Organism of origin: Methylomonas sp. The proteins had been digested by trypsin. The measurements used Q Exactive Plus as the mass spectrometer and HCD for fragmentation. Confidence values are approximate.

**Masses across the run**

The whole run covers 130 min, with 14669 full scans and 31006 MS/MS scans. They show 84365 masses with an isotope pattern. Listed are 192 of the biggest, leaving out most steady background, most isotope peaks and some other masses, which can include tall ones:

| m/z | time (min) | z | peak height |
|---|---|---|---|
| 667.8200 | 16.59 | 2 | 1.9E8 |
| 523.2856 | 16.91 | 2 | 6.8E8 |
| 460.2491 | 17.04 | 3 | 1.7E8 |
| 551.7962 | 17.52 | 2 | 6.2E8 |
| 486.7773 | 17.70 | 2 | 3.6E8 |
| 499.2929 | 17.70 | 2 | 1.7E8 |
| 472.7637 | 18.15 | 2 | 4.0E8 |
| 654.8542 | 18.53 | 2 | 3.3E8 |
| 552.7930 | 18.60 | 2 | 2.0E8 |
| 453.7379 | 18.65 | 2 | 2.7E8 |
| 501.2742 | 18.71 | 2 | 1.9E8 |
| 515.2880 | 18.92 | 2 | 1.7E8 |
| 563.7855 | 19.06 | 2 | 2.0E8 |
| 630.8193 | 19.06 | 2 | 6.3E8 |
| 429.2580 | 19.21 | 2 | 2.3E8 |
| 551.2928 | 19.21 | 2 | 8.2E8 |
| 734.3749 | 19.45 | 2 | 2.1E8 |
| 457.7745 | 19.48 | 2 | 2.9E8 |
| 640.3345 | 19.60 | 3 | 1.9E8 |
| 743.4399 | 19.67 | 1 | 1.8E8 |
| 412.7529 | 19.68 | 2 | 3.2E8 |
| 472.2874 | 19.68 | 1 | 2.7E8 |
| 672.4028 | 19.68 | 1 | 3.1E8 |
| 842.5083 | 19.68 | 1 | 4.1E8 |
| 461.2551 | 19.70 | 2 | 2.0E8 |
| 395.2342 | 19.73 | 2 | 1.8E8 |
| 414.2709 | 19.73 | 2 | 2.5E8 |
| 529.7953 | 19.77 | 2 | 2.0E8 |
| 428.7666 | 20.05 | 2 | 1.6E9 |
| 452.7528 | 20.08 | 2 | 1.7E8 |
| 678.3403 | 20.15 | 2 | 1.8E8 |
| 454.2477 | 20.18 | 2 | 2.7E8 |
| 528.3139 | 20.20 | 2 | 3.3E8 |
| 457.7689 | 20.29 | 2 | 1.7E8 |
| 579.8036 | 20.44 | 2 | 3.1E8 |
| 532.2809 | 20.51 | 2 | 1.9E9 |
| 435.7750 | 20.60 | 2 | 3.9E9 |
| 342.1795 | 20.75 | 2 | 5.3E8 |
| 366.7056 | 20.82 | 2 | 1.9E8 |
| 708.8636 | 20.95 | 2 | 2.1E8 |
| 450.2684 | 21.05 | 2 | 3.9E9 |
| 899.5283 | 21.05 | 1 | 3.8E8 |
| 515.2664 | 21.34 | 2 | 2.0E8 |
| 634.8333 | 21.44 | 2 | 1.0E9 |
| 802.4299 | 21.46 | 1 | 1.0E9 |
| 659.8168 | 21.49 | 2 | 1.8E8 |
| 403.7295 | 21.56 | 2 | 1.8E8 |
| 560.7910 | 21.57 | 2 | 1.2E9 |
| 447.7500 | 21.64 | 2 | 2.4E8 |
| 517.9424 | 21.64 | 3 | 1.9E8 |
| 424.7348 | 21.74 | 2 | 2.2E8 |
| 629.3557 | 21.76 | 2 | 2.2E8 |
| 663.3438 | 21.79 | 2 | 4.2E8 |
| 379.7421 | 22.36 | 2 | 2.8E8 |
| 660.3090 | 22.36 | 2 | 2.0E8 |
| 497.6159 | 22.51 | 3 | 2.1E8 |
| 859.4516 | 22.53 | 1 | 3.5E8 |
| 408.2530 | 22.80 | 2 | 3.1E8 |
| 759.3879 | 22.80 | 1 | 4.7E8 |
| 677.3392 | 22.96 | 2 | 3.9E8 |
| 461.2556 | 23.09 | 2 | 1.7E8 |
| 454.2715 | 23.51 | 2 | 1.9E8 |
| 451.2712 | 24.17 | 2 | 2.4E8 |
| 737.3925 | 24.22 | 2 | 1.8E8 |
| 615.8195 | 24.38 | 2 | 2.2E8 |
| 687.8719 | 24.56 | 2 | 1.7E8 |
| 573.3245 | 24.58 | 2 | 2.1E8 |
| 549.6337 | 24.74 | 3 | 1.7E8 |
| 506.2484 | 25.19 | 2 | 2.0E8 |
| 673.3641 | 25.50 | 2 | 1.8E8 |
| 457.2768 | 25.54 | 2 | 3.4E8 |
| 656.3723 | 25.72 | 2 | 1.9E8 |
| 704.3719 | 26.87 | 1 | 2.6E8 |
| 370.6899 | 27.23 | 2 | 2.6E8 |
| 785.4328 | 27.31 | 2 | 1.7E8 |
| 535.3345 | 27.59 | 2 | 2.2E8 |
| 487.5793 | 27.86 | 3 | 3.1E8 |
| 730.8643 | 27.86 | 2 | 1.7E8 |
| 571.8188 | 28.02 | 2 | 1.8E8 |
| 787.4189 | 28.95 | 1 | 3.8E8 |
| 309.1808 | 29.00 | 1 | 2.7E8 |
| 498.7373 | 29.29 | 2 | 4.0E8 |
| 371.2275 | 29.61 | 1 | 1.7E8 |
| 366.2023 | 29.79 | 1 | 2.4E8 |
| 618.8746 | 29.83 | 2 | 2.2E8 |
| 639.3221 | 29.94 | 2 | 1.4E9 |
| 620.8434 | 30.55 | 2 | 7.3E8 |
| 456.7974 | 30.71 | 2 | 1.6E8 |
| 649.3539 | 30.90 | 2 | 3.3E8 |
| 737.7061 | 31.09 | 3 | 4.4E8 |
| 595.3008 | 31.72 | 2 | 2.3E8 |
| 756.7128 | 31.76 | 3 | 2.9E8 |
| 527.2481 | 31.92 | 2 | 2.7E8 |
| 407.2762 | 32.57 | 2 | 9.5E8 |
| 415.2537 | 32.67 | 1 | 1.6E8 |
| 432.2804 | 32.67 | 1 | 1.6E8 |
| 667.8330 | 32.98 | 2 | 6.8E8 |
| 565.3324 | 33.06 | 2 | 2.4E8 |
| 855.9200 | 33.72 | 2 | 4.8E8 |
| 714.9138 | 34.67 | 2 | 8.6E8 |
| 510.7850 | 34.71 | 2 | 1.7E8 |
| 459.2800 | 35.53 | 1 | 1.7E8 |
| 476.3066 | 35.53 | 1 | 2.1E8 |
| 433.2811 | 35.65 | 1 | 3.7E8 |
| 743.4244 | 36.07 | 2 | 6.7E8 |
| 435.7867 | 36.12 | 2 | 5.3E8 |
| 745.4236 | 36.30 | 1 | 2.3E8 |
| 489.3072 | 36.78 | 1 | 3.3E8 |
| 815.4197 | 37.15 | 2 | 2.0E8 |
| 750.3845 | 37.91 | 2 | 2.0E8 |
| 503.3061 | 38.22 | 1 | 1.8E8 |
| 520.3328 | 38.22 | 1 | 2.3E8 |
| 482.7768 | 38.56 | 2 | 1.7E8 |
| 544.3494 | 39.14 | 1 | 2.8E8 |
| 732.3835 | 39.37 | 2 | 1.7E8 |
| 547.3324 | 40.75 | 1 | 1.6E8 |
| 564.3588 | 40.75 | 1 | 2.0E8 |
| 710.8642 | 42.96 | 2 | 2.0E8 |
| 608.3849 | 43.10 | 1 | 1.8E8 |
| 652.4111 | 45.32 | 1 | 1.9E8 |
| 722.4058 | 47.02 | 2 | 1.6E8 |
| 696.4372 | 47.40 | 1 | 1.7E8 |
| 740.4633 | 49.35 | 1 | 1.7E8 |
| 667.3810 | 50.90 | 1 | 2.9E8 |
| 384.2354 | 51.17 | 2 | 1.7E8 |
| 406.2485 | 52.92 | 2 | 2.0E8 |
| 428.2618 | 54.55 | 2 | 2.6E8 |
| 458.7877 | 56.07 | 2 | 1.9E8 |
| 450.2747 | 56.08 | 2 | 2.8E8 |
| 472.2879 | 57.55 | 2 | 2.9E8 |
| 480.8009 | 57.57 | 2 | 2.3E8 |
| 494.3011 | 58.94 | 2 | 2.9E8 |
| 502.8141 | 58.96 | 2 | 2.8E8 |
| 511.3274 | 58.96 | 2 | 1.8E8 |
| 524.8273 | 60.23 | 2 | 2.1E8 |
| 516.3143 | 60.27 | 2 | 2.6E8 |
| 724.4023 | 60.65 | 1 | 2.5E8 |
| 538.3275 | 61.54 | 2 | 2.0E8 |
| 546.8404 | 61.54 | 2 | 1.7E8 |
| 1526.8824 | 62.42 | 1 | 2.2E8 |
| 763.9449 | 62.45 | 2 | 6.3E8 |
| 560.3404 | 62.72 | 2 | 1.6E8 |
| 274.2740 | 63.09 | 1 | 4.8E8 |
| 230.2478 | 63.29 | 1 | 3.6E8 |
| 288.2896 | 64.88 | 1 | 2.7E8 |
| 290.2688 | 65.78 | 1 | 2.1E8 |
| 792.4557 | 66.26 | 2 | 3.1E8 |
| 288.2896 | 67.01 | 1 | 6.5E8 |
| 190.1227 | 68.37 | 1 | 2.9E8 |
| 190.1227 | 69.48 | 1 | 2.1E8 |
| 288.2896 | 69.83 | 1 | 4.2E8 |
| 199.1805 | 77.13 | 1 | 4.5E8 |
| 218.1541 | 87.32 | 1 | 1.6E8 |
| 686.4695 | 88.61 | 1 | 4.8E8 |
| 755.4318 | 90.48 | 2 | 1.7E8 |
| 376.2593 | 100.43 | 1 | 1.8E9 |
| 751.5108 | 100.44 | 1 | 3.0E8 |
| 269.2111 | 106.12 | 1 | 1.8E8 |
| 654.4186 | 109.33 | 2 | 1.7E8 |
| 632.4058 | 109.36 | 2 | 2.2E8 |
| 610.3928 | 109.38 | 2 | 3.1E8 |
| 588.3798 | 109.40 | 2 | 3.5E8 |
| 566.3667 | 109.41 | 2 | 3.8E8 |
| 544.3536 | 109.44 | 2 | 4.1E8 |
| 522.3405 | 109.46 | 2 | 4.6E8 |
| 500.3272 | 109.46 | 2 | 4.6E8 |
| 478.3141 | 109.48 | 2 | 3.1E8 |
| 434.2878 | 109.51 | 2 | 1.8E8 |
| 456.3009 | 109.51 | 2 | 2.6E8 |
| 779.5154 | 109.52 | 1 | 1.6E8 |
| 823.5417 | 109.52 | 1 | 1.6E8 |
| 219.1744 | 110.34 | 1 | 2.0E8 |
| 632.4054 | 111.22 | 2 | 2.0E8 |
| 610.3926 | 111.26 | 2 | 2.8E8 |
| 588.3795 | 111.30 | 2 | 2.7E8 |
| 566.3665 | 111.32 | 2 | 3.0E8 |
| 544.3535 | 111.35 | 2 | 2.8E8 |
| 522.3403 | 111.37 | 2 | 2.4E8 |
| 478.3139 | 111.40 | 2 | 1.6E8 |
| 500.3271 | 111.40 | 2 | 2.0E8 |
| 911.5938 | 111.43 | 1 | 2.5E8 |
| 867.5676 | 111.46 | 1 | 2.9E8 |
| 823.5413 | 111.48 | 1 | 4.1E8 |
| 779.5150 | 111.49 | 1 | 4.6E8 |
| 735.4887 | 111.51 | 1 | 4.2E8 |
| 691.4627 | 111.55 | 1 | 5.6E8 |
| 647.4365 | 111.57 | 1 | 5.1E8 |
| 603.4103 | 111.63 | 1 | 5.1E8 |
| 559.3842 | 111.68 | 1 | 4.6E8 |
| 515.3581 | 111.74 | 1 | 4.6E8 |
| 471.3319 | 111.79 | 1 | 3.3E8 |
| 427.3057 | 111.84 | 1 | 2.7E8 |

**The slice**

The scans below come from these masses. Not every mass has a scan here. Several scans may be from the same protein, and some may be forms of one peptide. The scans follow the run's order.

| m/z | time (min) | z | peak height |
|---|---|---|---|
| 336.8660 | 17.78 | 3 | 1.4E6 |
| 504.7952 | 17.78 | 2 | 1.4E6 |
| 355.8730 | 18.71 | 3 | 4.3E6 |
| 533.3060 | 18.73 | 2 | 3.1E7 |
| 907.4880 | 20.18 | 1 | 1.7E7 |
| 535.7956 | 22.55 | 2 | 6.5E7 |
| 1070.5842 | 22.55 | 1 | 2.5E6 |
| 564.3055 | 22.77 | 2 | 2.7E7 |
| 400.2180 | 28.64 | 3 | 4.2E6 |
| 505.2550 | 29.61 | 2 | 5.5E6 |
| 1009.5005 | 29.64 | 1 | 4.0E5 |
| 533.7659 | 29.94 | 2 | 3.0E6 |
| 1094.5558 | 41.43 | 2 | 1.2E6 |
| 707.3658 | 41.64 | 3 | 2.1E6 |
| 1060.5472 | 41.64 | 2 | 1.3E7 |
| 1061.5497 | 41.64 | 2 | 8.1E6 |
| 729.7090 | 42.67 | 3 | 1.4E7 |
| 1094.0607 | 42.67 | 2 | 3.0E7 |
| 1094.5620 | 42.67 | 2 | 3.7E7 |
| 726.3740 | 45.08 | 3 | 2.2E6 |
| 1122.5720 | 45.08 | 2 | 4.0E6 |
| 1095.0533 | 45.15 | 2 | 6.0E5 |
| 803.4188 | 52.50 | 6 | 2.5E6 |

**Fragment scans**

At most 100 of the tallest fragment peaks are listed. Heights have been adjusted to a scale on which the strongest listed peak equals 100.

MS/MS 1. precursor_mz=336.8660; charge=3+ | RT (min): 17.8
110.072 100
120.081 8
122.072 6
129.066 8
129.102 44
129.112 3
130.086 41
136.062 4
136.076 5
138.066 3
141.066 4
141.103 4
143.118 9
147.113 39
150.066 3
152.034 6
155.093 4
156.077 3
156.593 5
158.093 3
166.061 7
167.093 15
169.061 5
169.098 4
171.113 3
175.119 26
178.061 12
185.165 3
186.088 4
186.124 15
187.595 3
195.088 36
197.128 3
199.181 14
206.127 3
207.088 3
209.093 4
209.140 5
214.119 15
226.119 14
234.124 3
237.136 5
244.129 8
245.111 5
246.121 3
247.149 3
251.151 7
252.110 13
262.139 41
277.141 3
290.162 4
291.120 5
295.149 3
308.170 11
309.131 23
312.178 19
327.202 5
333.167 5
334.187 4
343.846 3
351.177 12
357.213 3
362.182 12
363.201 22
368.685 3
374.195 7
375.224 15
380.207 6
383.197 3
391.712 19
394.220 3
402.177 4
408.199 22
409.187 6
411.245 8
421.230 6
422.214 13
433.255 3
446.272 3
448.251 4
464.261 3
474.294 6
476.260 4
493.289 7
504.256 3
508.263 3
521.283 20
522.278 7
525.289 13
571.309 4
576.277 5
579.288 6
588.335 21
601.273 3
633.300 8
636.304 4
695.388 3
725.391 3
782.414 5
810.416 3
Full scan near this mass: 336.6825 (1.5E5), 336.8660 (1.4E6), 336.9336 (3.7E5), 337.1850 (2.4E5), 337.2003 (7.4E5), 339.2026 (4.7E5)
Fragment assignments: 147.113 y1 +K, 262.139 y2 +D, 375.224 y3 +I, 474.294 y4 +V, 588.335 y5 +N, 725.391 y6 +H, 363.201 y6(2+), 782.414 y7 +G, 391.712 y7(2+), 448.251 y8(2+) +L, 129.102 y1-18, 130.086 y1-17, 244.129 y2-18, 245.111 y2-17, 357.213 y3-18, 571.309 y5-17, 383.197 y7-17(2+), 199.181 a2, 308.170 internal LGH, 309.131 internal GHN, 327.202 internal NVI, 351.177 internal HNV, 408.199 internal GHNV, 422.214 internal LGHN, 464.261 internal HNVI, 110.072 H immonium
Candidate sequences: {"ILGHNVIDK": "99%"}

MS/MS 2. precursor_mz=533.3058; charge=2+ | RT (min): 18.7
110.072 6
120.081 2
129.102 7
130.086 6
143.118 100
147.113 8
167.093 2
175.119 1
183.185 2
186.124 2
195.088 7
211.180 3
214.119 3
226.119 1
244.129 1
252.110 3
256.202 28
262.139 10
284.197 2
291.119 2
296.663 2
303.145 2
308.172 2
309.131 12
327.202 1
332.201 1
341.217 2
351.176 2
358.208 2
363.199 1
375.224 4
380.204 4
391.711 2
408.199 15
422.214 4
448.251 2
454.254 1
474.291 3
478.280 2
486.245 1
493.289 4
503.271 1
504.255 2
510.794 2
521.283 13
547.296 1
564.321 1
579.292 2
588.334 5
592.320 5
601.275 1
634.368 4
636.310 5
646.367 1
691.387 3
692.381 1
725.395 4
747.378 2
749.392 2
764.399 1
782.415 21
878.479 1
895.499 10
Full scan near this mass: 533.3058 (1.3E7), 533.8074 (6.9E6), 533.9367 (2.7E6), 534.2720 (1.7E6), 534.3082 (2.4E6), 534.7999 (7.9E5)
Against scan 1, the neutral mass is about 57.02 Da heavier. Shared peaks include scan 1's y3, y4, y5, y6, y6(2+), y7, y7(2+) and y8(2+).
Fragment assignments: 147.113 y1 +K, 262.139 y2 +D, 375.224 y3 +I, 474.291 y4 +V, 588.334 y5 +N, 725.395 y6 +H, 363.199 y6(2+), 782.415 y7 +G, 391.711 y7(2+), 895.499 y8 +L, 448.251 y8(2+), 284.197 b2 +[Carbamidomethyl]-IL, 341.217 b3 +G, 478.280 b4 +H, 592.320 b5 +N, 296.663 b5(2+), 691.387 b6 +V, 129.102 y1-18, 130.086 y1-17, 244.129 y2-18, 764.399 y7-18, 878.479 y8-17, 143.118 a1, 256.202 a2, 564.321 a5, 167.093 internal GH-28, 186.124 internal NV-28, 195.088 internal GH, 214.119 internal NV, 252.110 internal HN, 308.172 internal LGH, 309.131 internal GHN, 327.202 internal NVI, 351.176 internal HNV, 408.199 internal GHNV, 422.214 internal LGHN, 110.072 H immonium
Candidate sequences: {"[Carbamidomethyl]-ILGHNVIDK": "90%"}

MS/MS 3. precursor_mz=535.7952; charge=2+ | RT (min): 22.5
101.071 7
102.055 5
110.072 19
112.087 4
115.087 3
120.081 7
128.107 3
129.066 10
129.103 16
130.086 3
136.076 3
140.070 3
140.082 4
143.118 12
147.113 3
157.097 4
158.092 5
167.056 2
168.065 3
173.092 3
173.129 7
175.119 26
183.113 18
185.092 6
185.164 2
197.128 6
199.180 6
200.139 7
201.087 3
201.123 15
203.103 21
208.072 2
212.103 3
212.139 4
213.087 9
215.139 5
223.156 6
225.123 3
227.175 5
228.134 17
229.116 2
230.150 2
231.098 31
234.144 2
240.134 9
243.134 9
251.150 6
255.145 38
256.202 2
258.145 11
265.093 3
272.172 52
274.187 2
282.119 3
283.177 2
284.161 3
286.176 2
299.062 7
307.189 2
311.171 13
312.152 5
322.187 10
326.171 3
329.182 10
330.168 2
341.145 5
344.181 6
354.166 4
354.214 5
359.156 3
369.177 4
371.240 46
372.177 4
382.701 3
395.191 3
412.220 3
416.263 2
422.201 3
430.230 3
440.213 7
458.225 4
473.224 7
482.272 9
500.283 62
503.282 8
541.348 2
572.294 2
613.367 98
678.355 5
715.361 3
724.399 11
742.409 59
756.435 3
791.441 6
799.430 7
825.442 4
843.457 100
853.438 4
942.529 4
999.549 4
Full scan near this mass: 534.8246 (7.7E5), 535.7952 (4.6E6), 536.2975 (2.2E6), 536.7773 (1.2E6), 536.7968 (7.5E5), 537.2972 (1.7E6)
Fragment assignments: 175.119 y1 +R, 272.172 y2 +P, 371.240 y3 +V, 500.283 y4 +E, 613.367 y5 +I, 307.189 y5(2+), 742.409 y6 +E, 843.457 y7 +T, 942.529 y8 +V, 999.549 y9 +G, 129.066 b2 +AG, 228.134 b3 +V, 329.182 b4 +T, 458.225 b5 +E, 158.092 y1-17, 255.145 y2-17, 354.214 y3-17, 482.272 y4-18, 724.399 y6-18, 825.442 y7-18, 311.171 b4-18, 440.213 b5-18, 101.071 a2, 200.139 a3, 430.230 a5, 129.103 internal GV-28, 157.097 internal GV, 173.129 internal VT-28, 183.113 internal VT-18, 197.128 internal VP, 201.123 internal VT, 203.103 internal TE-28, 213.087 internal TE-18, 215.139 internal EI-28, 225.123 internal EI-18, 229.116 internal EV, 231.098 internal TE, 240.134 internal GVT-18, 243.134 internal EI, 258.145 internal GVT, 326.171 internal EVP, 330.168 internal VTE, 344.181 internal TEI, 354.166 internal EIE-18, 372.177 internal EIE, 473.224 internal TEIE, 102.055 E immonium, 112.087 R-17 immonium
Candidate sequences: {"AGVTEIEVPR": "99%"}

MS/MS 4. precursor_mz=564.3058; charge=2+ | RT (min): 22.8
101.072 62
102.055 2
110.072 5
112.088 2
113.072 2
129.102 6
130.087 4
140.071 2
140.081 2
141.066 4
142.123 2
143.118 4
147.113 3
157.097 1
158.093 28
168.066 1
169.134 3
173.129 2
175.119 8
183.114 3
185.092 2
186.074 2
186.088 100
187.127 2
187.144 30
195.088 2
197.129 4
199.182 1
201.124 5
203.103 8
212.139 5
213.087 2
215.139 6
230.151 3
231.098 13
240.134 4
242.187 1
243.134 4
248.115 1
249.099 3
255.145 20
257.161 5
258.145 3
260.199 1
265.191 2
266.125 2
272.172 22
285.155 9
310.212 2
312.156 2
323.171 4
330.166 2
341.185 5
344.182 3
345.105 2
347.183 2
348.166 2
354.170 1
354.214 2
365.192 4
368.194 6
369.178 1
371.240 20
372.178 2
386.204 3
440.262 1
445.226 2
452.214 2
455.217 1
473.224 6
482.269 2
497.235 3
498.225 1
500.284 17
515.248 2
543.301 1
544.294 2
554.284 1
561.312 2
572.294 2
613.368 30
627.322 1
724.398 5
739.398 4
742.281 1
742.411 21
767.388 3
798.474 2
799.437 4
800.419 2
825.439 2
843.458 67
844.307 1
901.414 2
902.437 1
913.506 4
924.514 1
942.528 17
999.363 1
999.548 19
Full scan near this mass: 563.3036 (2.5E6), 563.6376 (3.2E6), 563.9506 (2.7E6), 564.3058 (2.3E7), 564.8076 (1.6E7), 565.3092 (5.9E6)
Relative to scan 3, the neutral mass is about 57.02 Da heavier. Recurring here: scan 3's y2, y3, y4, y5, y6, y7, y8 and y9. Shifted by that mass: scan 3's b2 to 186.088, b3 to 285.155, b4 to 386.204, b5 to 515.248.
Fragment assignments: 175.119 y1 +R, 272.172 y2 +P, 371.240 y3 +V, 500.284 y4 +E, 613.368 y5 +I, 742.411 y6 +E, 843.458 y7 +T, 942.528 y8 +V, 999.548 y9 +G, 186.088 b2 +[Carbamidomethyl]-AG, 285.155 b3 +V, 386.204 b4 +T, 515.248 b5 +E, 255.145 y2-17, 354.214 y3-17, 482.269 y4-18, 724.398 y6-18, 924.514 y8-18, 368.194 b4-18, 497.235 b5-18, 101.072 a1, 158.093 a2, 257.161 a3, 129.102 internal GV-28, 157.097 internal GV, 169.134 internal VP-28, 173.129 internal VT-28, 183.114 internal VT-18, 197.129 internal VP, 201.124 internal VT, 203.103 internal TE-28, 213.087 internal TE-18, 215.139 internal EI-28, 231.098 internal TE, 240.134 internal GVT-18, 243.134 internal EI, 258.145 internal GVT, 312.156 internal VTE-18, 330.166 internal VTE, 344.182 internal TEI, 354.170 internal EIE-18, 372.178 internal EIE, 473.224 internal TEIE, 102.055 E immonium, 112.088 R-17 immonium
Candidate sequences: {"[Carbamidomethyl]-AGVTEIEVPR": "90%"}

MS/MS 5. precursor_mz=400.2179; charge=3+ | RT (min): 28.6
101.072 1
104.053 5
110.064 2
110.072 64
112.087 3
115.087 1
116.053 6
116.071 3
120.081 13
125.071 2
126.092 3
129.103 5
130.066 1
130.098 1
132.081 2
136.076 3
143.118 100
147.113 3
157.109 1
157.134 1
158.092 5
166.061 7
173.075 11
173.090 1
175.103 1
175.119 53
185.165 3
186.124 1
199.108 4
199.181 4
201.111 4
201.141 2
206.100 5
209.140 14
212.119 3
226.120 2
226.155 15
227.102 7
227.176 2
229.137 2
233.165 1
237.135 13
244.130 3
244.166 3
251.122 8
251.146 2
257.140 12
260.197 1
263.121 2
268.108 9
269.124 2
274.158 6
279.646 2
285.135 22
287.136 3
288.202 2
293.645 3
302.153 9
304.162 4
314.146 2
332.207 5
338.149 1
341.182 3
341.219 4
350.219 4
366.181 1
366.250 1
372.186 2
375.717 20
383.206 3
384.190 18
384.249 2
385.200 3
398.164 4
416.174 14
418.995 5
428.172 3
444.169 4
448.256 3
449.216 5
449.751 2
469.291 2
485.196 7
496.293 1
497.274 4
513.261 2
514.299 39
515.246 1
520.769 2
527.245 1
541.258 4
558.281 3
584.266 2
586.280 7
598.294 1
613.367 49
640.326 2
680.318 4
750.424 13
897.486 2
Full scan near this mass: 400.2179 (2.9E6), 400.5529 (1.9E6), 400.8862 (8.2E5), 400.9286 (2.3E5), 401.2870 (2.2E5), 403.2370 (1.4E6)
Fragment assignments: 175.119 y1 +R, 304.162 y2 +E, 201.111 y3(2+) +P, 514.299 y4 +I, 613.367 y5 +V, 750.424 y6 +H, 375.717 y6(2+), 897.486 y7 +F, 302.153 b2 +[Carbamidomethyl]-LM, 586.280 b4 +FH, 293.645 b4(2+), 157.109 y1-18, 158.092 y1-17, 287.136 y2-17, 383.206 y3-18, 384.190 y3-17, 496.293 y4-18, 497.274 y4-17, 143.118 a1, 274.158 a2, 558.281 a4, 199.108 internal PE-28, 209.140 internal HV-28, 227.102 internal PE, 237.135 internal HV, 257.140 internal FH-28, 285.135 internal FH, 350.219 internal HVI, 416.174 internal MFH, 515.246 internal MFHV, 104.053 M immonium, 110.072 H immonium, 112.087 R-17 immonium, 120.081 F immonium
Candidate sequences: {"[Carbamidomethyl]-LMFHVIPER": "75%"}

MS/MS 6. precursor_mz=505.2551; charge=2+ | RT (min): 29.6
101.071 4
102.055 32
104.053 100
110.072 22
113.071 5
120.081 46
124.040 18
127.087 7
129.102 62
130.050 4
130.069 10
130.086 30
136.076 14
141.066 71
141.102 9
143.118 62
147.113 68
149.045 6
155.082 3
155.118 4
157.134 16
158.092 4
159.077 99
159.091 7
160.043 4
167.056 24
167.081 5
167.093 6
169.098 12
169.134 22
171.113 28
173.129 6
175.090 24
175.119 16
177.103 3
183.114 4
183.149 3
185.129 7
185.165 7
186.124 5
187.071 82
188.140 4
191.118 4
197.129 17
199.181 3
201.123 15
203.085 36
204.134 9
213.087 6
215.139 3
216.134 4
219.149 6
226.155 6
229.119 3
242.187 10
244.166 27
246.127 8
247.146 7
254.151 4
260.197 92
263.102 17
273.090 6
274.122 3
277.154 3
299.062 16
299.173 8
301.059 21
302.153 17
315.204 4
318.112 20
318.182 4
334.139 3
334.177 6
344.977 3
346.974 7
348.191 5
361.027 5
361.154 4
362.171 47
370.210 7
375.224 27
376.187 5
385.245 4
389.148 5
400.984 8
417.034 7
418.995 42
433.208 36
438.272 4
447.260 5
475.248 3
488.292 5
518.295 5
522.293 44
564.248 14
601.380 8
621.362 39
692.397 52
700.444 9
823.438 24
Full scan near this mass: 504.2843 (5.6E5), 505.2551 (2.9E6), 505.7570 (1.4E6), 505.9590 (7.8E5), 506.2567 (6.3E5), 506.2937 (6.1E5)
Fragment assignments: 147.113 y1 +K, 260.197 y2 +I, 375.224 y3 +D, 522.293 y4 +F, 621.362 y5 +V, 692.397 y6 +A, 823.438 y7 +M, 187.071 b2 +GE, 318.112 b3 +M, 389.148 b4 +A, 129.102 y1-18, 130.086 y1-17, 242.187 y2-18, 159.077 a2, 361.154 a4, 143.118 internal AV-28, 171.113 internal AV, 175.090 internal MA-28, 201.123 internal DI-28, 203.085 internal MA, 219.149 internal VF-28, 229.119 internal DI, 247.146 internal VF, 263.102 internal FD, 302.153 internal MAV, 318.182 internal AVF, 362.171 internal VFD, 376.187 internal FDI, 433.208 internal AVFD, 102.055 E immonium, 104.053 M immonium, 120.081 F immonium
Candidate sequences: {"GEMAVFDIK": "99%"}

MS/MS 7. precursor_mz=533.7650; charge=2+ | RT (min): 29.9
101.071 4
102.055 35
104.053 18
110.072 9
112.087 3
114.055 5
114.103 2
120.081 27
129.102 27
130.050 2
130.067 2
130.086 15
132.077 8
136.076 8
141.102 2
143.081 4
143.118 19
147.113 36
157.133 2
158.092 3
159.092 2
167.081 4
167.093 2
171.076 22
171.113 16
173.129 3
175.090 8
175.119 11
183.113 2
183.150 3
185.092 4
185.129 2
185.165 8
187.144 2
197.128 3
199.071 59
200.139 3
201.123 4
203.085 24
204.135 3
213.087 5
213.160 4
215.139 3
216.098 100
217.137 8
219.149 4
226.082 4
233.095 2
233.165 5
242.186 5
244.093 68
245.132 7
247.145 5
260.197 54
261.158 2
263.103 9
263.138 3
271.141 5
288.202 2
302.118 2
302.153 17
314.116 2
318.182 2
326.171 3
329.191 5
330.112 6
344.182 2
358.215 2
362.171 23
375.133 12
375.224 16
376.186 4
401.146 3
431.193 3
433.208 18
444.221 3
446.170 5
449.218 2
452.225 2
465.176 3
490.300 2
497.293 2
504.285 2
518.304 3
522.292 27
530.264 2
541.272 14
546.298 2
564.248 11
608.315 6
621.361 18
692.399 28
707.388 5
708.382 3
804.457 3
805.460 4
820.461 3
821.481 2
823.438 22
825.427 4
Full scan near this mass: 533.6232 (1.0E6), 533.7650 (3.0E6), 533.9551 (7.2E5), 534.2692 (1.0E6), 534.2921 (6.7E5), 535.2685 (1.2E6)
Compared with scan 6, this peptide measures about 57.02 Da heavier. Shared peaks include scan 6's y1, y2, y3, y4, y5, y6 and y7. Shifted by that mass: scan 6's b2 to 244.093, b3 to 375.133, b4 to 446.170.
Fragment assignments: 147.113 y1 +K, 260.197 y2 +I, 375.224 y3 +D, 522.292 y4 +F, 621.361 y5 +V, 692.399 y6 +A, 823.438 y7 +M, 244.093 b2 +[Carbamidomethyl]-GE, 375.133 b3 +M, 446.170 b4 +A, 129.102 y1-18, 130.086 y1-17, 242.186 y2-18, 504.285 y4-18, 226.082 b2-18, 216.098 a2, 143.118 internal AV-28, 171.113 internal AV, 175.090 internal MA-28, 203.085 internal MA, 219.149 internal VF-28, 247.145 internal VF, 263.103 internal FD, 302.153 internal MAV, 318.182 internal AVF, 362.171 internal VFD, 376.186 internal FDI, 431.193 internal EMAV, 433.208 internal AVFD, 449.218 internal MAVF, 102.055 E immonium, 104.053 M immonium, 120.081 F immonium
Candidate sequences: {"[Carbamidomethyl]-GEMAVFDIK": "70%"}

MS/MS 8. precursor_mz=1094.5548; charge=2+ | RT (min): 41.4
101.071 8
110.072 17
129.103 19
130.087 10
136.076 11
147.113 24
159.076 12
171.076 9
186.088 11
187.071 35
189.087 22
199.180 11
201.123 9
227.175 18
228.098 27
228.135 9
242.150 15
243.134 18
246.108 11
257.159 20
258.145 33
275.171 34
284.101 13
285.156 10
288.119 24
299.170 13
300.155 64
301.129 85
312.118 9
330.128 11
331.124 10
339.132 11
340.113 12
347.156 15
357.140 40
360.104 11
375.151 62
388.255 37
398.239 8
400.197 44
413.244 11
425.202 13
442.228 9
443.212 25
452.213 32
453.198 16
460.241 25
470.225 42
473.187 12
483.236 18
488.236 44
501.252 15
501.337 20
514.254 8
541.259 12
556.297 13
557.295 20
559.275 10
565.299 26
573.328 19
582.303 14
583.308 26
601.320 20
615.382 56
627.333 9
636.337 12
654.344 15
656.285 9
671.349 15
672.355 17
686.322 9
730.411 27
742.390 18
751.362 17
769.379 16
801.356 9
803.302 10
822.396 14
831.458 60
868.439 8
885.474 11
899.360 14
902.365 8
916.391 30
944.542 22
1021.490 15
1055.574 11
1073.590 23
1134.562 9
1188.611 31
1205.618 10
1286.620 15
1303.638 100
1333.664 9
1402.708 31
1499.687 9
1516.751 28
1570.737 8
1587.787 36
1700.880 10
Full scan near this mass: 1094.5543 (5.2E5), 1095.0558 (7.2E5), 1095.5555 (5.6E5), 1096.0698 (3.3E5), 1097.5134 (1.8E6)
Fragment assignments: 147.113 y1 +K, 275.171 y2 +Q, 388.255 y3 +L, 501.337 y4 +L, 615.382 y5 +N, 730.411 y6 +D, 831.458 y7 +T, 944.542 y8 +I, 1073.590 y9 +E, 1188.611 y10 +D, 1303.638 y11 +N[Deamidated], 1402.708 y12 +V, 1516.751 y13 +N, 1587.787 y14 +A, 1700.880 y15 +L, 189.087 b2 +ST, 246.108 b3 +G, 375.151 b4 +E, 488.236 b5 +L, 601.320 b6 +L, 672.355 b7 +A, 885.474 b9 +NV, 129.103 y1-18, 130.087 y1-17, 257.159 y2-18, 258.145 y2-17, 1055.574 y9-18, 1286.620 y11-17, 171.076 b2-18, 228.098 b3-18, 357.140 b4-18, 470.225 b5-18, 583.308 b6-18, 654.344 b7-18, 769.379 b8-17, 868.439 b9-17, 347.156 a4, 460.241 a5, 573.328 a6, 159.076 internal TG, 186.088 internal AN, 187.071 internal GE, 199.180 internal LL-28, 227.175 internal LL, 228.135 internal NL, 242.150 internal LQ, 243.134 internal EL, 285.156 internal ANV, 288.119 internal TGE, 299.170 internal LAN, 300.155 internal GEL, 330.128 internal VN[Deamidated]D, 331.124 internal TDN, 360.104 internal N[Deamidated]DE, 398.239 internal LANV, 473.187 internal N[Deamidated]DEI, 101.071 Q immonium
Candidate sequences: {"STGELLANVN[Deamidated]DEITDNLLQK": "99%"}

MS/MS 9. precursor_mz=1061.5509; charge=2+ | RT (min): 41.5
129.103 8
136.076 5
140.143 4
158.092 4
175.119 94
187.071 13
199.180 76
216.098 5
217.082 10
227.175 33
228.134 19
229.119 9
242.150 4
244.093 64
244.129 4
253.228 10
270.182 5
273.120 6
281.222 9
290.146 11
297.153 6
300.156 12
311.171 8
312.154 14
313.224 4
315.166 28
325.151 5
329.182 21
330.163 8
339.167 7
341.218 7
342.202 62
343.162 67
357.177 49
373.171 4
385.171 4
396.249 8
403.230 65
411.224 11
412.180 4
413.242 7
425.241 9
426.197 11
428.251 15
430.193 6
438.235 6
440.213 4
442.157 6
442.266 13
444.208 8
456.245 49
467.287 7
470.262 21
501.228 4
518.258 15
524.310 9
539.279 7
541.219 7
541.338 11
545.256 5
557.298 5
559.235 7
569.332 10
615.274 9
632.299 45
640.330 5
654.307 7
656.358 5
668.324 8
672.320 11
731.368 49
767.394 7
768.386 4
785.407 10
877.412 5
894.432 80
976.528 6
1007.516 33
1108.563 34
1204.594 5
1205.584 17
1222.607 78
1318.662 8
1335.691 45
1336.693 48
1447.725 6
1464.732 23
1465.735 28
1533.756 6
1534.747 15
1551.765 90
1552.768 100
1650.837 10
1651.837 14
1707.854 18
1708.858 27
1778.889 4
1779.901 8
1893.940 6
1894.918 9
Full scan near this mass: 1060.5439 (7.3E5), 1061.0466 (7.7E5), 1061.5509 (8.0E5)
Fragment assignments: 175.119 y1 +R, 290.146 y2 +D, 403.230 y3 +L, 518.258 y4 +D, 632.299 y5 +N, 731.368 y6 +V, 894.432 y7 +Y, 1007.516 y8 +L, 1108.563 y9 +T, 1222.607 y10 +N, 1335.691 y11 +I, 1464.732 y12 +E, 1551.765 y13 +S, 1650.837 y14 +V, 1707.854 y15 +G, 1778.889 y16 +A, 227.175 b2 +LI, 342.202 b3 +D, 413.242 b4 +A, 470.262 b5 +G, 569.332 b6 +V, 656.358 b7 +S, 785.407 b8 +E, 158.092 y1-17, 273.120 y2-17, 501.228 y4-17, 615.274 y5-17, 877.412 y7-17, 1204.594 y10-18, 1205.584 y10-17, 1318.662 y11-17, 1533.756 y13-18, 1534.747 y13-17, 767.394 b8-18, 199.180 a2, 442.266 a5, 541.338 a6, 187.071 internal DA, 216.098 internal NT, 217.082 internal SE, 228.134 internal IN, 229.119 internal ID, 244.093 internal DAG, 244.129 internal GVS, 300.156 internal IDA, 311.171 internal INT-18, 315.166 internal AGVS, 329.182 internal INT, 339.167 internal EIN-18, 343.162 internal NDL, 357.177 internal EIN, 373.171 internal GVSE, 444.208 internal SEIN, 136.076 Y immonium, 1336.693 y11 iso1, 1465.735 y12 iso1, 1552.768 y13 iso1, 1651.837 y14 iso1, 1708.858 y15 iso1, 1779.901 y16 iso1
Candidate sequences: {"LIDAGVSEINTLYVNDLDR at M+2": "99%"}

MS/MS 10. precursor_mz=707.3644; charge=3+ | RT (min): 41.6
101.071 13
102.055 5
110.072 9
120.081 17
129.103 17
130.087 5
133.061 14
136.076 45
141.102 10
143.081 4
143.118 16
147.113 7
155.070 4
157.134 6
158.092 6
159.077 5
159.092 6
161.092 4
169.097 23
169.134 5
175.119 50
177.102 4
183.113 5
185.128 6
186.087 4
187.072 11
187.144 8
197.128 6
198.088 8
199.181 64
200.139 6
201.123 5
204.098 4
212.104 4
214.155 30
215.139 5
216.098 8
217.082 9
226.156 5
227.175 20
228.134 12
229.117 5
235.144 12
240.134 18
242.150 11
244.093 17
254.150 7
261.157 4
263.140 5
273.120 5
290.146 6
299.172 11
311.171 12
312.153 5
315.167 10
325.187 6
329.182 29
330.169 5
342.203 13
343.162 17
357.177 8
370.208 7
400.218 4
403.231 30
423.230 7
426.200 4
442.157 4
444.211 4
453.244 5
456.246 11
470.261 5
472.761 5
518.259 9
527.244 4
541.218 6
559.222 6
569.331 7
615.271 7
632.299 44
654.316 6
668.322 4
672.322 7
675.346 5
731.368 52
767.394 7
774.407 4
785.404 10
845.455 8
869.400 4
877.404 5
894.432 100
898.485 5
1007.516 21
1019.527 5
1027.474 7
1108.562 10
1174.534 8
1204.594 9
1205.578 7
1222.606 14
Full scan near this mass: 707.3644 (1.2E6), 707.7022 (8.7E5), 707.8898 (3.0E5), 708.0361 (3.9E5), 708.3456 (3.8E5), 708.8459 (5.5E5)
Fragment assignments: 175.119 y1 +R, 290.146 y2 +D, 403.231 y3 +L, 518.259 y4 +D, 632.299 y5 +N, 731.368 y6 +V, 894.432 y7 +Y, 1007.516 y8 +L, 1108.562 y9 +T, 1222.606 y10 +N, 227.175 b2 +LI, 342.203 b3 +D, 470.261 b5 +AG, 569.331 b6 +V, 785.404 b8 +SE, 898.485 b9 +I, 158.092 y1-17, 273.120 y2-17, 615.271 y5-17, 877.404 y7-17, 1204.594 y10-18, 1205.578 y10-17, 767.394 b8-18, 199.181 a2, 159.077 internal DA-28, 187.072 internal DA, 187.144 internal TL-28, 197.128 internal TL-18, 198.088 internal NT-18, 200.139 internal IN-28, 201.123 internal ID-28, 215.139 internal TL, 216.098 internal NT, 217.082 internal SE, 228.134 internal IN, 229.117 internal ID, 235.144 internal YV-28, 244.093 internal DAG, 263.140 internal YV, 311.171 internal INT-18, 312.153 internal SEI-18, 315.167 internal AGVS, 329.182 internal INT, 330.169 internal SEI, 343.162 internal NDL, 357.177 internal EIN, 444.211 internal SEIN, 102.055 E immonium, 136.076 Y immonium
Candidate sequences: {"LIDAGVSEINTLYVNDLDR": "99%"}

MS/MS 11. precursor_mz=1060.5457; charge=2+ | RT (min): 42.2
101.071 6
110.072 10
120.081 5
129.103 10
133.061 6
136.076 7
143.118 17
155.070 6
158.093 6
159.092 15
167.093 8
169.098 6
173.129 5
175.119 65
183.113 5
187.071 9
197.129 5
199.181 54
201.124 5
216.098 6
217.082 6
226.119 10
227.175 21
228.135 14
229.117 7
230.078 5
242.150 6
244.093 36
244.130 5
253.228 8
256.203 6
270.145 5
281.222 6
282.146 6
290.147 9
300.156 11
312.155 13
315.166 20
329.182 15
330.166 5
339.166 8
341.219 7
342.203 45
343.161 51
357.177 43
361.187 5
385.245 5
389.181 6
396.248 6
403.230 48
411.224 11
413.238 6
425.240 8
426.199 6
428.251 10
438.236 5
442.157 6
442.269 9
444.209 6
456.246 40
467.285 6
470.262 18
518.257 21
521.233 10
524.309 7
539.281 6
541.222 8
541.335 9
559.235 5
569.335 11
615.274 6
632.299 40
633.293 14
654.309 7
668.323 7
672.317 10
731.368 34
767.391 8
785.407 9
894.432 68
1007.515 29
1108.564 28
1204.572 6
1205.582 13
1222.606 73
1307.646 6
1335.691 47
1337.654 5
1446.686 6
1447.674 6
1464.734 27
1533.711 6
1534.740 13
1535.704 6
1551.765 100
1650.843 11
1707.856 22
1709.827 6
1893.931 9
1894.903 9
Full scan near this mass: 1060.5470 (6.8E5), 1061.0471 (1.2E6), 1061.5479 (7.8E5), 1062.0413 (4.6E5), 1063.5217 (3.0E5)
Same neutral mass as scan 10, in a different charge state. Shared peaks include scan 10's y3, y4, y5, y6, y7, y8, y9 and y10.
Fragment assignments: 175.119 y1 +R, 290.147 y2 +D, 403.230 y3 +L, 518.257 y4 +D, 632.299 y5 +N, 731.368 y6 +V, 894.432 y7 +Y, 1007.515 y8 +L, 1108.564 y9 +T, 1222.606 y10 +N, 1335.691 y11 +I, 1464.734 y12 +E, 1551.765 y13 +S, 1650.843 y14 +V, 1707.856 y15 +G, 1893.931 y17 +DA, 227.175 b2 +LI, 342.203 b3 +D, 413.238 b4 +A, 470.262 b5 +G, 569.335 b6 +V, 785.407 b8 +SE, 158.093 y1-17, 615.274 y5-17, 1205.582 y10-17, 1534.740 y13-17, 767.391 b8-18, 199.181 a2, 385.245 a4, 442.269 a5, 541.335 a6, 187.071 internal DA, 201.124 internal ID-28, 216.098 internal NT, 217.082 internal SE, 226.119 internal GVS-18, 228.135 internal IN, 229.117 internal ID, 230.078 internal ND, 244.093 internal DAG, 244.130 internal GVS, 300.156 internal IDA, 312.155 internal SEI-18, 315.166 internal AGVS, 329.182 internal INT, 330.166 internal SEI, 339.166 internal EIN-18, 343.161 internal NDL, 357.177 internal EIN, 444.209 internal SEIN, 136.076 Y immonium
Candidate sequences: {"LIDAGVSEINTLYVNDLDR": "99%"}

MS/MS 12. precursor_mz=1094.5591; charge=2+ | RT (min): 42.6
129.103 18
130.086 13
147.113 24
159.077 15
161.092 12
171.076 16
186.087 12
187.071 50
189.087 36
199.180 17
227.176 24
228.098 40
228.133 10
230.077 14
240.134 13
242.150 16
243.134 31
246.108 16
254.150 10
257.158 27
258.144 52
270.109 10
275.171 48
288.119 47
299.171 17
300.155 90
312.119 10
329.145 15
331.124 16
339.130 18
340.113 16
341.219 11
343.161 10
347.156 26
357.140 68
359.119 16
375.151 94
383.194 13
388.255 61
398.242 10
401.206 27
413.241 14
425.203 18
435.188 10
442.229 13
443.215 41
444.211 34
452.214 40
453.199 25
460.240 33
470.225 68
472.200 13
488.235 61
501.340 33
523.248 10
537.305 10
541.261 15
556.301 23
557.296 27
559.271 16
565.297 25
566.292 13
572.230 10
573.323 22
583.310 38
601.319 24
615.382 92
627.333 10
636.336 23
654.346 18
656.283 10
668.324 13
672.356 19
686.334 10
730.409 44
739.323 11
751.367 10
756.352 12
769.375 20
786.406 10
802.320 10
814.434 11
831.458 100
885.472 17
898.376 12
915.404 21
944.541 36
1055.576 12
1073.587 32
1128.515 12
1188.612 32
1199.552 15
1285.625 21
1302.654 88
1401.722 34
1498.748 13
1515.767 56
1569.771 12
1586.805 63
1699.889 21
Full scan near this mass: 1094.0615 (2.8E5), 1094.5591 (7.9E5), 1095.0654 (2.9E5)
Fragment assignments: 147.113 y1 +K, 275.171 y2 +Q, 388.255 y3 +L, 501.340 y4 +L, 615.382 y5 +N, 730.409 y6 +D, 831.458 y7 +T, 944.541 y8 +I, 1073.587 y9 +E, 1188.612 y10 +D, 1302.654 y11 +N, 1401.722 y12 +V, 1515.767 y13 +N, 1586.805 y14 +A, 1699.889 y15 +L, 189.087 b2 +ST, 246.108 b3 +G, 375.151 b4 +E, 488.235 b5 +L, 601.319 b6 +L, 672.356 b7 +A, 786.406 b8 +N, 885.472 b9 +V, 129.103 y1-18, 130.086 y1-17, 258.144 y2-17, 814.434 y7-17, 1055.576 y9-18, 1285.625 y11-17, 1498.748 y13-17, 1569.771 y14-17, 171.076 b2-18, 228.098 b3-18, 357.140 b4-18, 470.225 b5-18, 583.310 b6-18, 654.346 b7-18, 769.375 b8-17, 161.092 a2, 347.156 a4, 460.240 a5, 573.323 a6, 159.077 internal TG, 186.087 internal AN, 187.071 internal GE, 199.180 internal LL-28, 227.176 internal LL, 228.133 internal NL, 230.077 internal ND, 242.150 internal LQ, 243.134 internal EL, 270.109 internal TGE-18, 288.119 internal TGE, 299.171 internal LAN, 300.155 internal GEL, 329.145 internal VND, 331.124 internal TDN, 341.219 internal NLL, 343.161 internal DNL, 359.119 internal NDE, 398.242 internal LANV, 401.206 internal TGEL, 413.241 internal GELL, 444.211 internal ITDN, 472.200 internal NDEI
Candidate sequences: {"STGELLANVNDEITDNLLQK at M+1": "99%"}

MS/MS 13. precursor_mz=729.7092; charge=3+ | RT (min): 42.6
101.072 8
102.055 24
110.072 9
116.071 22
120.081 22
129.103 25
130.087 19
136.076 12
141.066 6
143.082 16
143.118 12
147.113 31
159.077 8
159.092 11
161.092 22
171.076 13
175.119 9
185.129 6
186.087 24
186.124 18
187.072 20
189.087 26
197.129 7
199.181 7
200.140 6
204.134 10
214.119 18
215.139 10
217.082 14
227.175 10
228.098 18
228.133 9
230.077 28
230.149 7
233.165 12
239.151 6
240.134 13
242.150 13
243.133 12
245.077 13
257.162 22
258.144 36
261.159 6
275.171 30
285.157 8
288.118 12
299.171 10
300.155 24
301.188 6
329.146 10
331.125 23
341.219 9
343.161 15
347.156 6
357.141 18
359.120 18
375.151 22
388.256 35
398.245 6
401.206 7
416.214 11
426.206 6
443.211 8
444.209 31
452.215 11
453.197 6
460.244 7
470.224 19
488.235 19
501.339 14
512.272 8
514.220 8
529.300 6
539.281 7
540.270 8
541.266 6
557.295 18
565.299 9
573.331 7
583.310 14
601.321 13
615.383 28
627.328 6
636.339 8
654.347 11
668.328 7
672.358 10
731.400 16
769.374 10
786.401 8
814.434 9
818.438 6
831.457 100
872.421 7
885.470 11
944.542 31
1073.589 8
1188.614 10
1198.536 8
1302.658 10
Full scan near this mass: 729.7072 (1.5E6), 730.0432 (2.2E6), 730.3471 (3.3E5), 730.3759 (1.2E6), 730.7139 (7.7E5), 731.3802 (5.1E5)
Compared with scan 8, the neutral mass is about 0.99 Da lighter. The peaks in common include scan 8's y2, y3, y4, y5, y7, y8, y9 and y10. Shifted by that mass: that scan's y11 to 1302.658.
Fragment assignments: 147.113 y1 +K, 275.171 y2 +Q, 388.256 y3 +L, 501.339 y4 +L, 615.383 y5 +N, 831.457 y7 +TD, 944.542 y8 +I, 1073.589 y9 +E, 1188.614 y10 +D, 1302.658 y11 +N, 189.087 b2 +ST, 375.151 b4 +GE, 488.235 b5 +L, 601.321 b6 +L, 672.358 b7 +A, 786.401 b8 +N, 885.470 b9 +V, 129.103 y1-18, 130.087 y1-17, 257.162 y2-18, 258.144 y2-17, 814.434 y7-17, 171.076 b2-18, 228.098 b3-18, 357.141 b4-18, 470.224 b5-18, 583.310 b6-18, 654.347 b7-18, 769.374 b8-17, 161.092 a2, 347.156 a4, 460.244 a5, 141.066 internal TG-18, 159.077 internal TG, 185.129 internal LA, 186.087 internal AN, 186.124 internal NV-28, 187.072 internal GE, 197.129 internal IT-18, 199.181 internal LL-28, 200.140 internal NL-28, 214.119 internal NV, 215.139 internal IT, 217.082 internal TD, 227.175 internal LL, 228.133 internal NL, 230.077 internal ND, 242.150 internal LQ, 243.133 internal EL, 245.077 internal DE, 285.157 internal ANV, 288.118 internal TGE, 299.171 internal LAN, 300.155 internal GEL, 329.146 internal VND, 331.125 internal TDN, 341.219 internal NLL, 343.161 internal DNL, 359.120 internal NDE, 401.206 internal TGEL, 444.209 internal ITDN, 101.072 Q immonium, 102.055 E immonium
Candidate sequences: {"STGELLANVNDEITDNLLQK": "99%"}

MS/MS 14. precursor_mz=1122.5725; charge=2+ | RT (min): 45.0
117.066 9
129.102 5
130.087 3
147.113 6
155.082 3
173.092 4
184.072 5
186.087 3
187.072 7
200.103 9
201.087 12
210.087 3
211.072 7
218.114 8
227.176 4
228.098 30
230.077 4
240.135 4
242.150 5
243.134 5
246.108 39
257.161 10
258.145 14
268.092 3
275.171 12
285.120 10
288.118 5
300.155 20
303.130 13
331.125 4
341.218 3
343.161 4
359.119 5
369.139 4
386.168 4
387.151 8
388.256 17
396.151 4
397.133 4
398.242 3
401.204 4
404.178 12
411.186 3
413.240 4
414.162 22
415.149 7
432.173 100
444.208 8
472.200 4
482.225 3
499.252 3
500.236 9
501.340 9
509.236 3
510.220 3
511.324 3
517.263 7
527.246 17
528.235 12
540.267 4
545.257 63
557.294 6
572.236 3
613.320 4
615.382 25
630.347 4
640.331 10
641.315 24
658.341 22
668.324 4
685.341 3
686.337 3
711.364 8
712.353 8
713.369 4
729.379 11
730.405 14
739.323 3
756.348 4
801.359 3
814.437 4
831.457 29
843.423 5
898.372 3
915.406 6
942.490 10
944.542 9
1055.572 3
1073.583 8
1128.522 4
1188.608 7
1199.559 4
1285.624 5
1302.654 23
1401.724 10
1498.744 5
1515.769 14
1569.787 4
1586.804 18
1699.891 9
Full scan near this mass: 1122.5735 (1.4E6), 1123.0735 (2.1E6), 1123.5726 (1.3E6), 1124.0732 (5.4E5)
Fragment assignments: 147.113 y1 +K, 275.171 y2 +Q, 388.256 y3 +L, 501.340 y4 +L, 615.382 y5 +N, 730.405 y6 +D, 831.457 y7 +T, 944.542 y8 +I, 1073.583 y9 +E, 1188.608 y10 +D, 1302.654 y11 +N, 1401.724 y12 +V, 1515.769 y13 +N, 1586.804 y14 +A, 1699.891 y15 +L, 246.108 b2 +[Carbamidomethyl]-ST, 303.130 b3 +G, 432.173 b4 +E, 545.257 b5 +L, 658.341 b6 +L, 729.379 b7 +A, 843.423 b8 +N, 942.490 b9 +V, 129.102 y1-18, 130.087 y1-17, 257.161 y2-18, 258.145 y2-17, 814.437 y7-17, 1055.572 y9-18, 1285.624 y11-17, 1498.744 y13-17, 1569.787 y14-17, 228.098 b2-18, 285.120 b3-18, 414.162 b4-18, 527.246 b5-18, 640.331 b6-18, 711.364 b7-18, 117.066 a1, 218.114 a2, 404.178 a4, 517.263 a5, 630.347 a6, 186.087 internal AN, 187.072 internal GE, 227.176 internal LL, 230.077 internal ND, 242.150 internal LQ, 243.134 internal EL, 288.118 internal TGE, 300.155 internal GEL, 331.125 internal TDN, 341.218 internal NLL, 343.161 internal DNL, 359.119 internal NDE, 398.242 internal LANV, 401.204 internal TGEL, 413.240 internal GELL, 444.208 internal ITDN
Candidate sequences: {"[Carbamidomethyl]-STGELLANVNDEITDNLLQK": "35%"}

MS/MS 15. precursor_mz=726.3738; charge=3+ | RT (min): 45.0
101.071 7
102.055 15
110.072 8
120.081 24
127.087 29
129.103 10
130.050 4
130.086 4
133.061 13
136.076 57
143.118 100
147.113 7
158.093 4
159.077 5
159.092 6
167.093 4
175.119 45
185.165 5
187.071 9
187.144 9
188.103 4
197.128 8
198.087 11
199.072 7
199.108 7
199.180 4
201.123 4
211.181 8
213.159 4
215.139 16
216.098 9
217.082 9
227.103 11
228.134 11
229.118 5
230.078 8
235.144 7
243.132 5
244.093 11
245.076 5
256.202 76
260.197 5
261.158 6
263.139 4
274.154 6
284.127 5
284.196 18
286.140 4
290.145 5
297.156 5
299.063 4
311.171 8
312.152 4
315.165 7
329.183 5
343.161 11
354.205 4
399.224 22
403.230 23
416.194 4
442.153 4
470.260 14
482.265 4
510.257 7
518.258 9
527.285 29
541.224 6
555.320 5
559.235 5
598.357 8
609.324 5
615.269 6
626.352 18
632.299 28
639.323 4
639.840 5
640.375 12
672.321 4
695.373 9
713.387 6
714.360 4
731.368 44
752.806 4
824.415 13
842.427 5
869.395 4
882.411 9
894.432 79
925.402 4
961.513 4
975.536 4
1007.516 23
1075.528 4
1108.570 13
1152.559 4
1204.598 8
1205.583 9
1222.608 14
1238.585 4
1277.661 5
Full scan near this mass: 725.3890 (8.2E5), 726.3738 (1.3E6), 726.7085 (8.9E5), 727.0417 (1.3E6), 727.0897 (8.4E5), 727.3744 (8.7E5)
Compared with scan 11, the neutral mass is about 57.02 Da heavier. The peaks in common include that scan's y3, y4, y5, y6, y7, y8, y9 and y10. Moved by the same mass: scan 11's b2 to 284.196, b3 to 399.224, b4 to 470.260, b5 to 527.285, b6 to 626.352.
Fragment assignments: 175.119 y1 +R, 290.145 y2 +D, 403.230 y3 +L, 518.258 y4 +D, 632.299 y5 +N, 731.368 y6 +V, 894.432 y7 +Y, 1007.516 y8 +L, 1108.570 y9 +T, 1222.608 y10 +N, 284.196 b2 +[Carbamidomethyl]-LI, 399.224 b3 +D, 470.260 b4 +A, 527.285 b5 +G, 626.352 b6 +V, 713.387 b7 +S, 842.427 b8 +E, 158.093 y1-17, 615.269 y5-17, 1204.598 y10-18, 1205.583 y10-17, 695.373 b7-18, 824.415 b8-18, 143.118 a1, 256.202 a2, 598.357 a6, 159.077 internal DA-28, 187.071 internal DA, 187.144 internal TL-28, 188.103 internal NT-28, 197.128 internal TL-18, 198.087 internal NT-18, 199.072 internal SE-18, 201.123 internal ID-28, 215.139 internal TL, 216.098 internal NT, 217.082 internal SE, 228.134 internal IN, 229.118 internal ID, 230.078 internal ND, 235.144 internal YV-28, 243.132 internal EI, 244.093 internal DAG, 263.139 internal YV, 311.171 internal INT-18, 315.165 internal AGVS, 329.183 internal INT, 343.161 internal NDL, 102.055 E immonium, 136.076 Y immonium
Candidate sequences: {"[Carbamidomethyl]-LIDAGVSEINTLYVNDLDR": "70%"}

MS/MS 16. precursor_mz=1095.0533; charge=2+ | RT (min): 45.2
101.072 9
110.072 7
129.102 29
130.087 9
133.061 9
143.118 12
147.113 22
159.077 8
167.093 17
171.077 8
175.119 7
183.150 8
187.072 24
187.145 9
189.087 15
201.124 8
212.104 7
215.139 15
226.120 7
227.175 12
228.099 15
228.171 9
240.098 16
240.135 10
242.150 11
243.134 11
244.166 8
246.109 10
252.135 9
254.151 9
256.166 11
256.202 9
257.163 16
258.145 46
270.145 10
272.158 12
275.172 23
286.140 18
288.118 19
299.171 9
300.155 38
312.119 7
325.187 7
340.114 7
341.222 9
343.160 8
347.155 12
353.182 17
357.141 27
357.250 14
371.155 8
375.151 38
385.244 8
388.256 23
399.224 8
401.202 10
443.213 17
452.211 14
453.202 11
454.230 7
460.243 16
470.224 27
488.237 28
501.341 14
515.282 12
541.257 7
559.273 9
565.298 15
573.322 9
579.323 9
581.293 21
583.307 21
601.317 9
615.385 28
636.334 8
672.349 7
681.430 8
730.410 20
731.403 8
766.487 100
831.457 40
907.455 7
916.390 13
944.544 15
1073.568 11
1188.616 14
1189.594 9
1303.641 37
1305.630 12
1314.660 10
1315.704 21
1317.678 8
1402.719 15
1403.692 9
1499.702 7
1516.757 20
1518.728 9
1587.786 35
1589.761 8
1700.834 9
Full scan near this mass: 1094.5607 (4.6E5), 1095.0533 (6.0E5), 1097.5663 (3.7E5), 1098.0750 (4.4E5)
Fragment assignments: 147.113 y1 +K, 275.172 y2 +Q, 388.256 y3 +L, 501.341 y4 +L, 615.385 y5 +N, 730.410 y6 +D, 831.457 y7 +T, 944.544 y8 +I, 1188.616 y10 +DE, 1303.641 y11 +N[Deamidated], 1402.719 y12 +V, 1516.757 y13 +N, 1587.786 y14 +A, 189.087 b2 +ST, 246.109 b3 +G, 375.151 b4 +E, 488.237 b5 +L, 601.317 b6 +L, 672.349 b7 +A, 129.102 y1-18, 130.087 y1-17, 257.163 y2-18, 258.145 y2-17, 171.077 b2-18, 228.099 b3-18, 357.141 b4-18, 470.224 b5-18, 583.307 b6-18, 347.155 a4, 460.243 a5, 573.322 a6, 288.118 internal TGE, 299.171 internal LAN, 300.155 internal GEL, 341.222 internal NLL, 343.160 internal DNL, 401.202 internal TGEL, 101.072 Q immonium
Candidate sequences: {"STGELLANVN[Deamidated]DEITDNLLQK at M+1": "90%"}

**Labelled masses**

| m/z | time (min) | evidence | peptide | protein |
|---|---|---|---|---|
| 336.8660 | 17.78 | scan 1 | ILGHNVIDK | rpoB |
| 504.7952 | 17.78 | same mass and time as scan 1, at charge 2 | ILGHNVIDK | rpoB |
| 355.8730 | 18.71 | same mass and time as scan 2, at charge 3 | [Carbamidomethyl]-ILGHNVIDK | rpoB |
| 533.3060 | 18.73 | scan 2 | [Carbamidomethyl]-ILGHNVIDK | rpoB |
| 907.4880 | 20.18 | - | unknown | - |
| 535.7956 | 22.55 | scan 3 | AGVTEIEVPR | rpoB |
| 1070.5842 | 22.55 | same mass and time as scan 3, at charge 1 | AGVTEIEVPR | rpoB |
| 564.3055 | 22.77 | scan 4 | [Carbamidomethyl]-AGVTEIEVPR | rpoB |
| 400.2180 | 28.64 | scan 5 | [Carbamidomethyl]-LMFHVIPER (uncertain) | rpoB, if the peptide is right |
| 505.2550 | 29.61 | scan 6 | GEMAVFDIK | rpoB |
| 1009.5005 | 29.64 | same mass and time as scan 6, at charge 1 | GEMAVFDIK | rpoB |
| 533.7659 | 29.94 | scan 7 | [Carbamidomethyl]-GEMAVFDIK (uncertain) | rpoB, if the peptide is right |
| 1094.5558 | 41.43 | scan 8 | STGELLANVN[Deamidated]DEITDNLLQK | rpoB |
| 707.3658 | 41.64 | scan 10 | LIDAGVSEINTLYVNDLDR | rpoB |
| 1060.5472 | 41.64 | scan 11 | LIDAGVSEINTLYVNDLDR | rpoB |
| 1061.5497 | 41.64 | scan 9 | LIDAGVSEINTLYVNDLDR at M+2 | rpoB |
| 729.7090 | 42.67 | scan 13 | STGELLANVNDEITDNLLQK | rpoB |
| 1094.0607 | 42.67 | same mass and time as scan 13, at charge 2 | STGELLANVNDEITDNLLQK | rpoB |
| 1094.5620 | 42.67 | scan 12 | STGELLANVNDEITDNLLQK at M+1 | rpoB |
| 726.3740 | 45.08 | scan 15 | [Carbamidomethyl]-LIDAGVSEINTLYVNDLDR (uncertain) | rpoB, if the peptide is right |
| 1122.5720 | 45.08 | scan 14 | [Carbamidomethyl]-STGELLANVNDEITDNLLQK (only a guess) | rpoB, if the peptide is right |
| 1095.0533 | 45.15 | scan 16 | STGELLANVN[Deamidated]DEITDNLLQK at M+1 | rpoB |
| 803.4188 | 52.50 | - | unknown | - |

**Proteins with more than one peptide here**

- Scans 1, 2, 3, 4, 6, 8, 9, 10, 11, 12, 13 and 16: 5 peptides of DNA-directed RNA polymerase subunit beta (rpoB, A0A177NUF9, Methylomonas koyamae). These scans cover residues 254-262, 286-295 and 302-349 of its 1358 residues. Scans 5, 7, 14 and 15 may belong here too.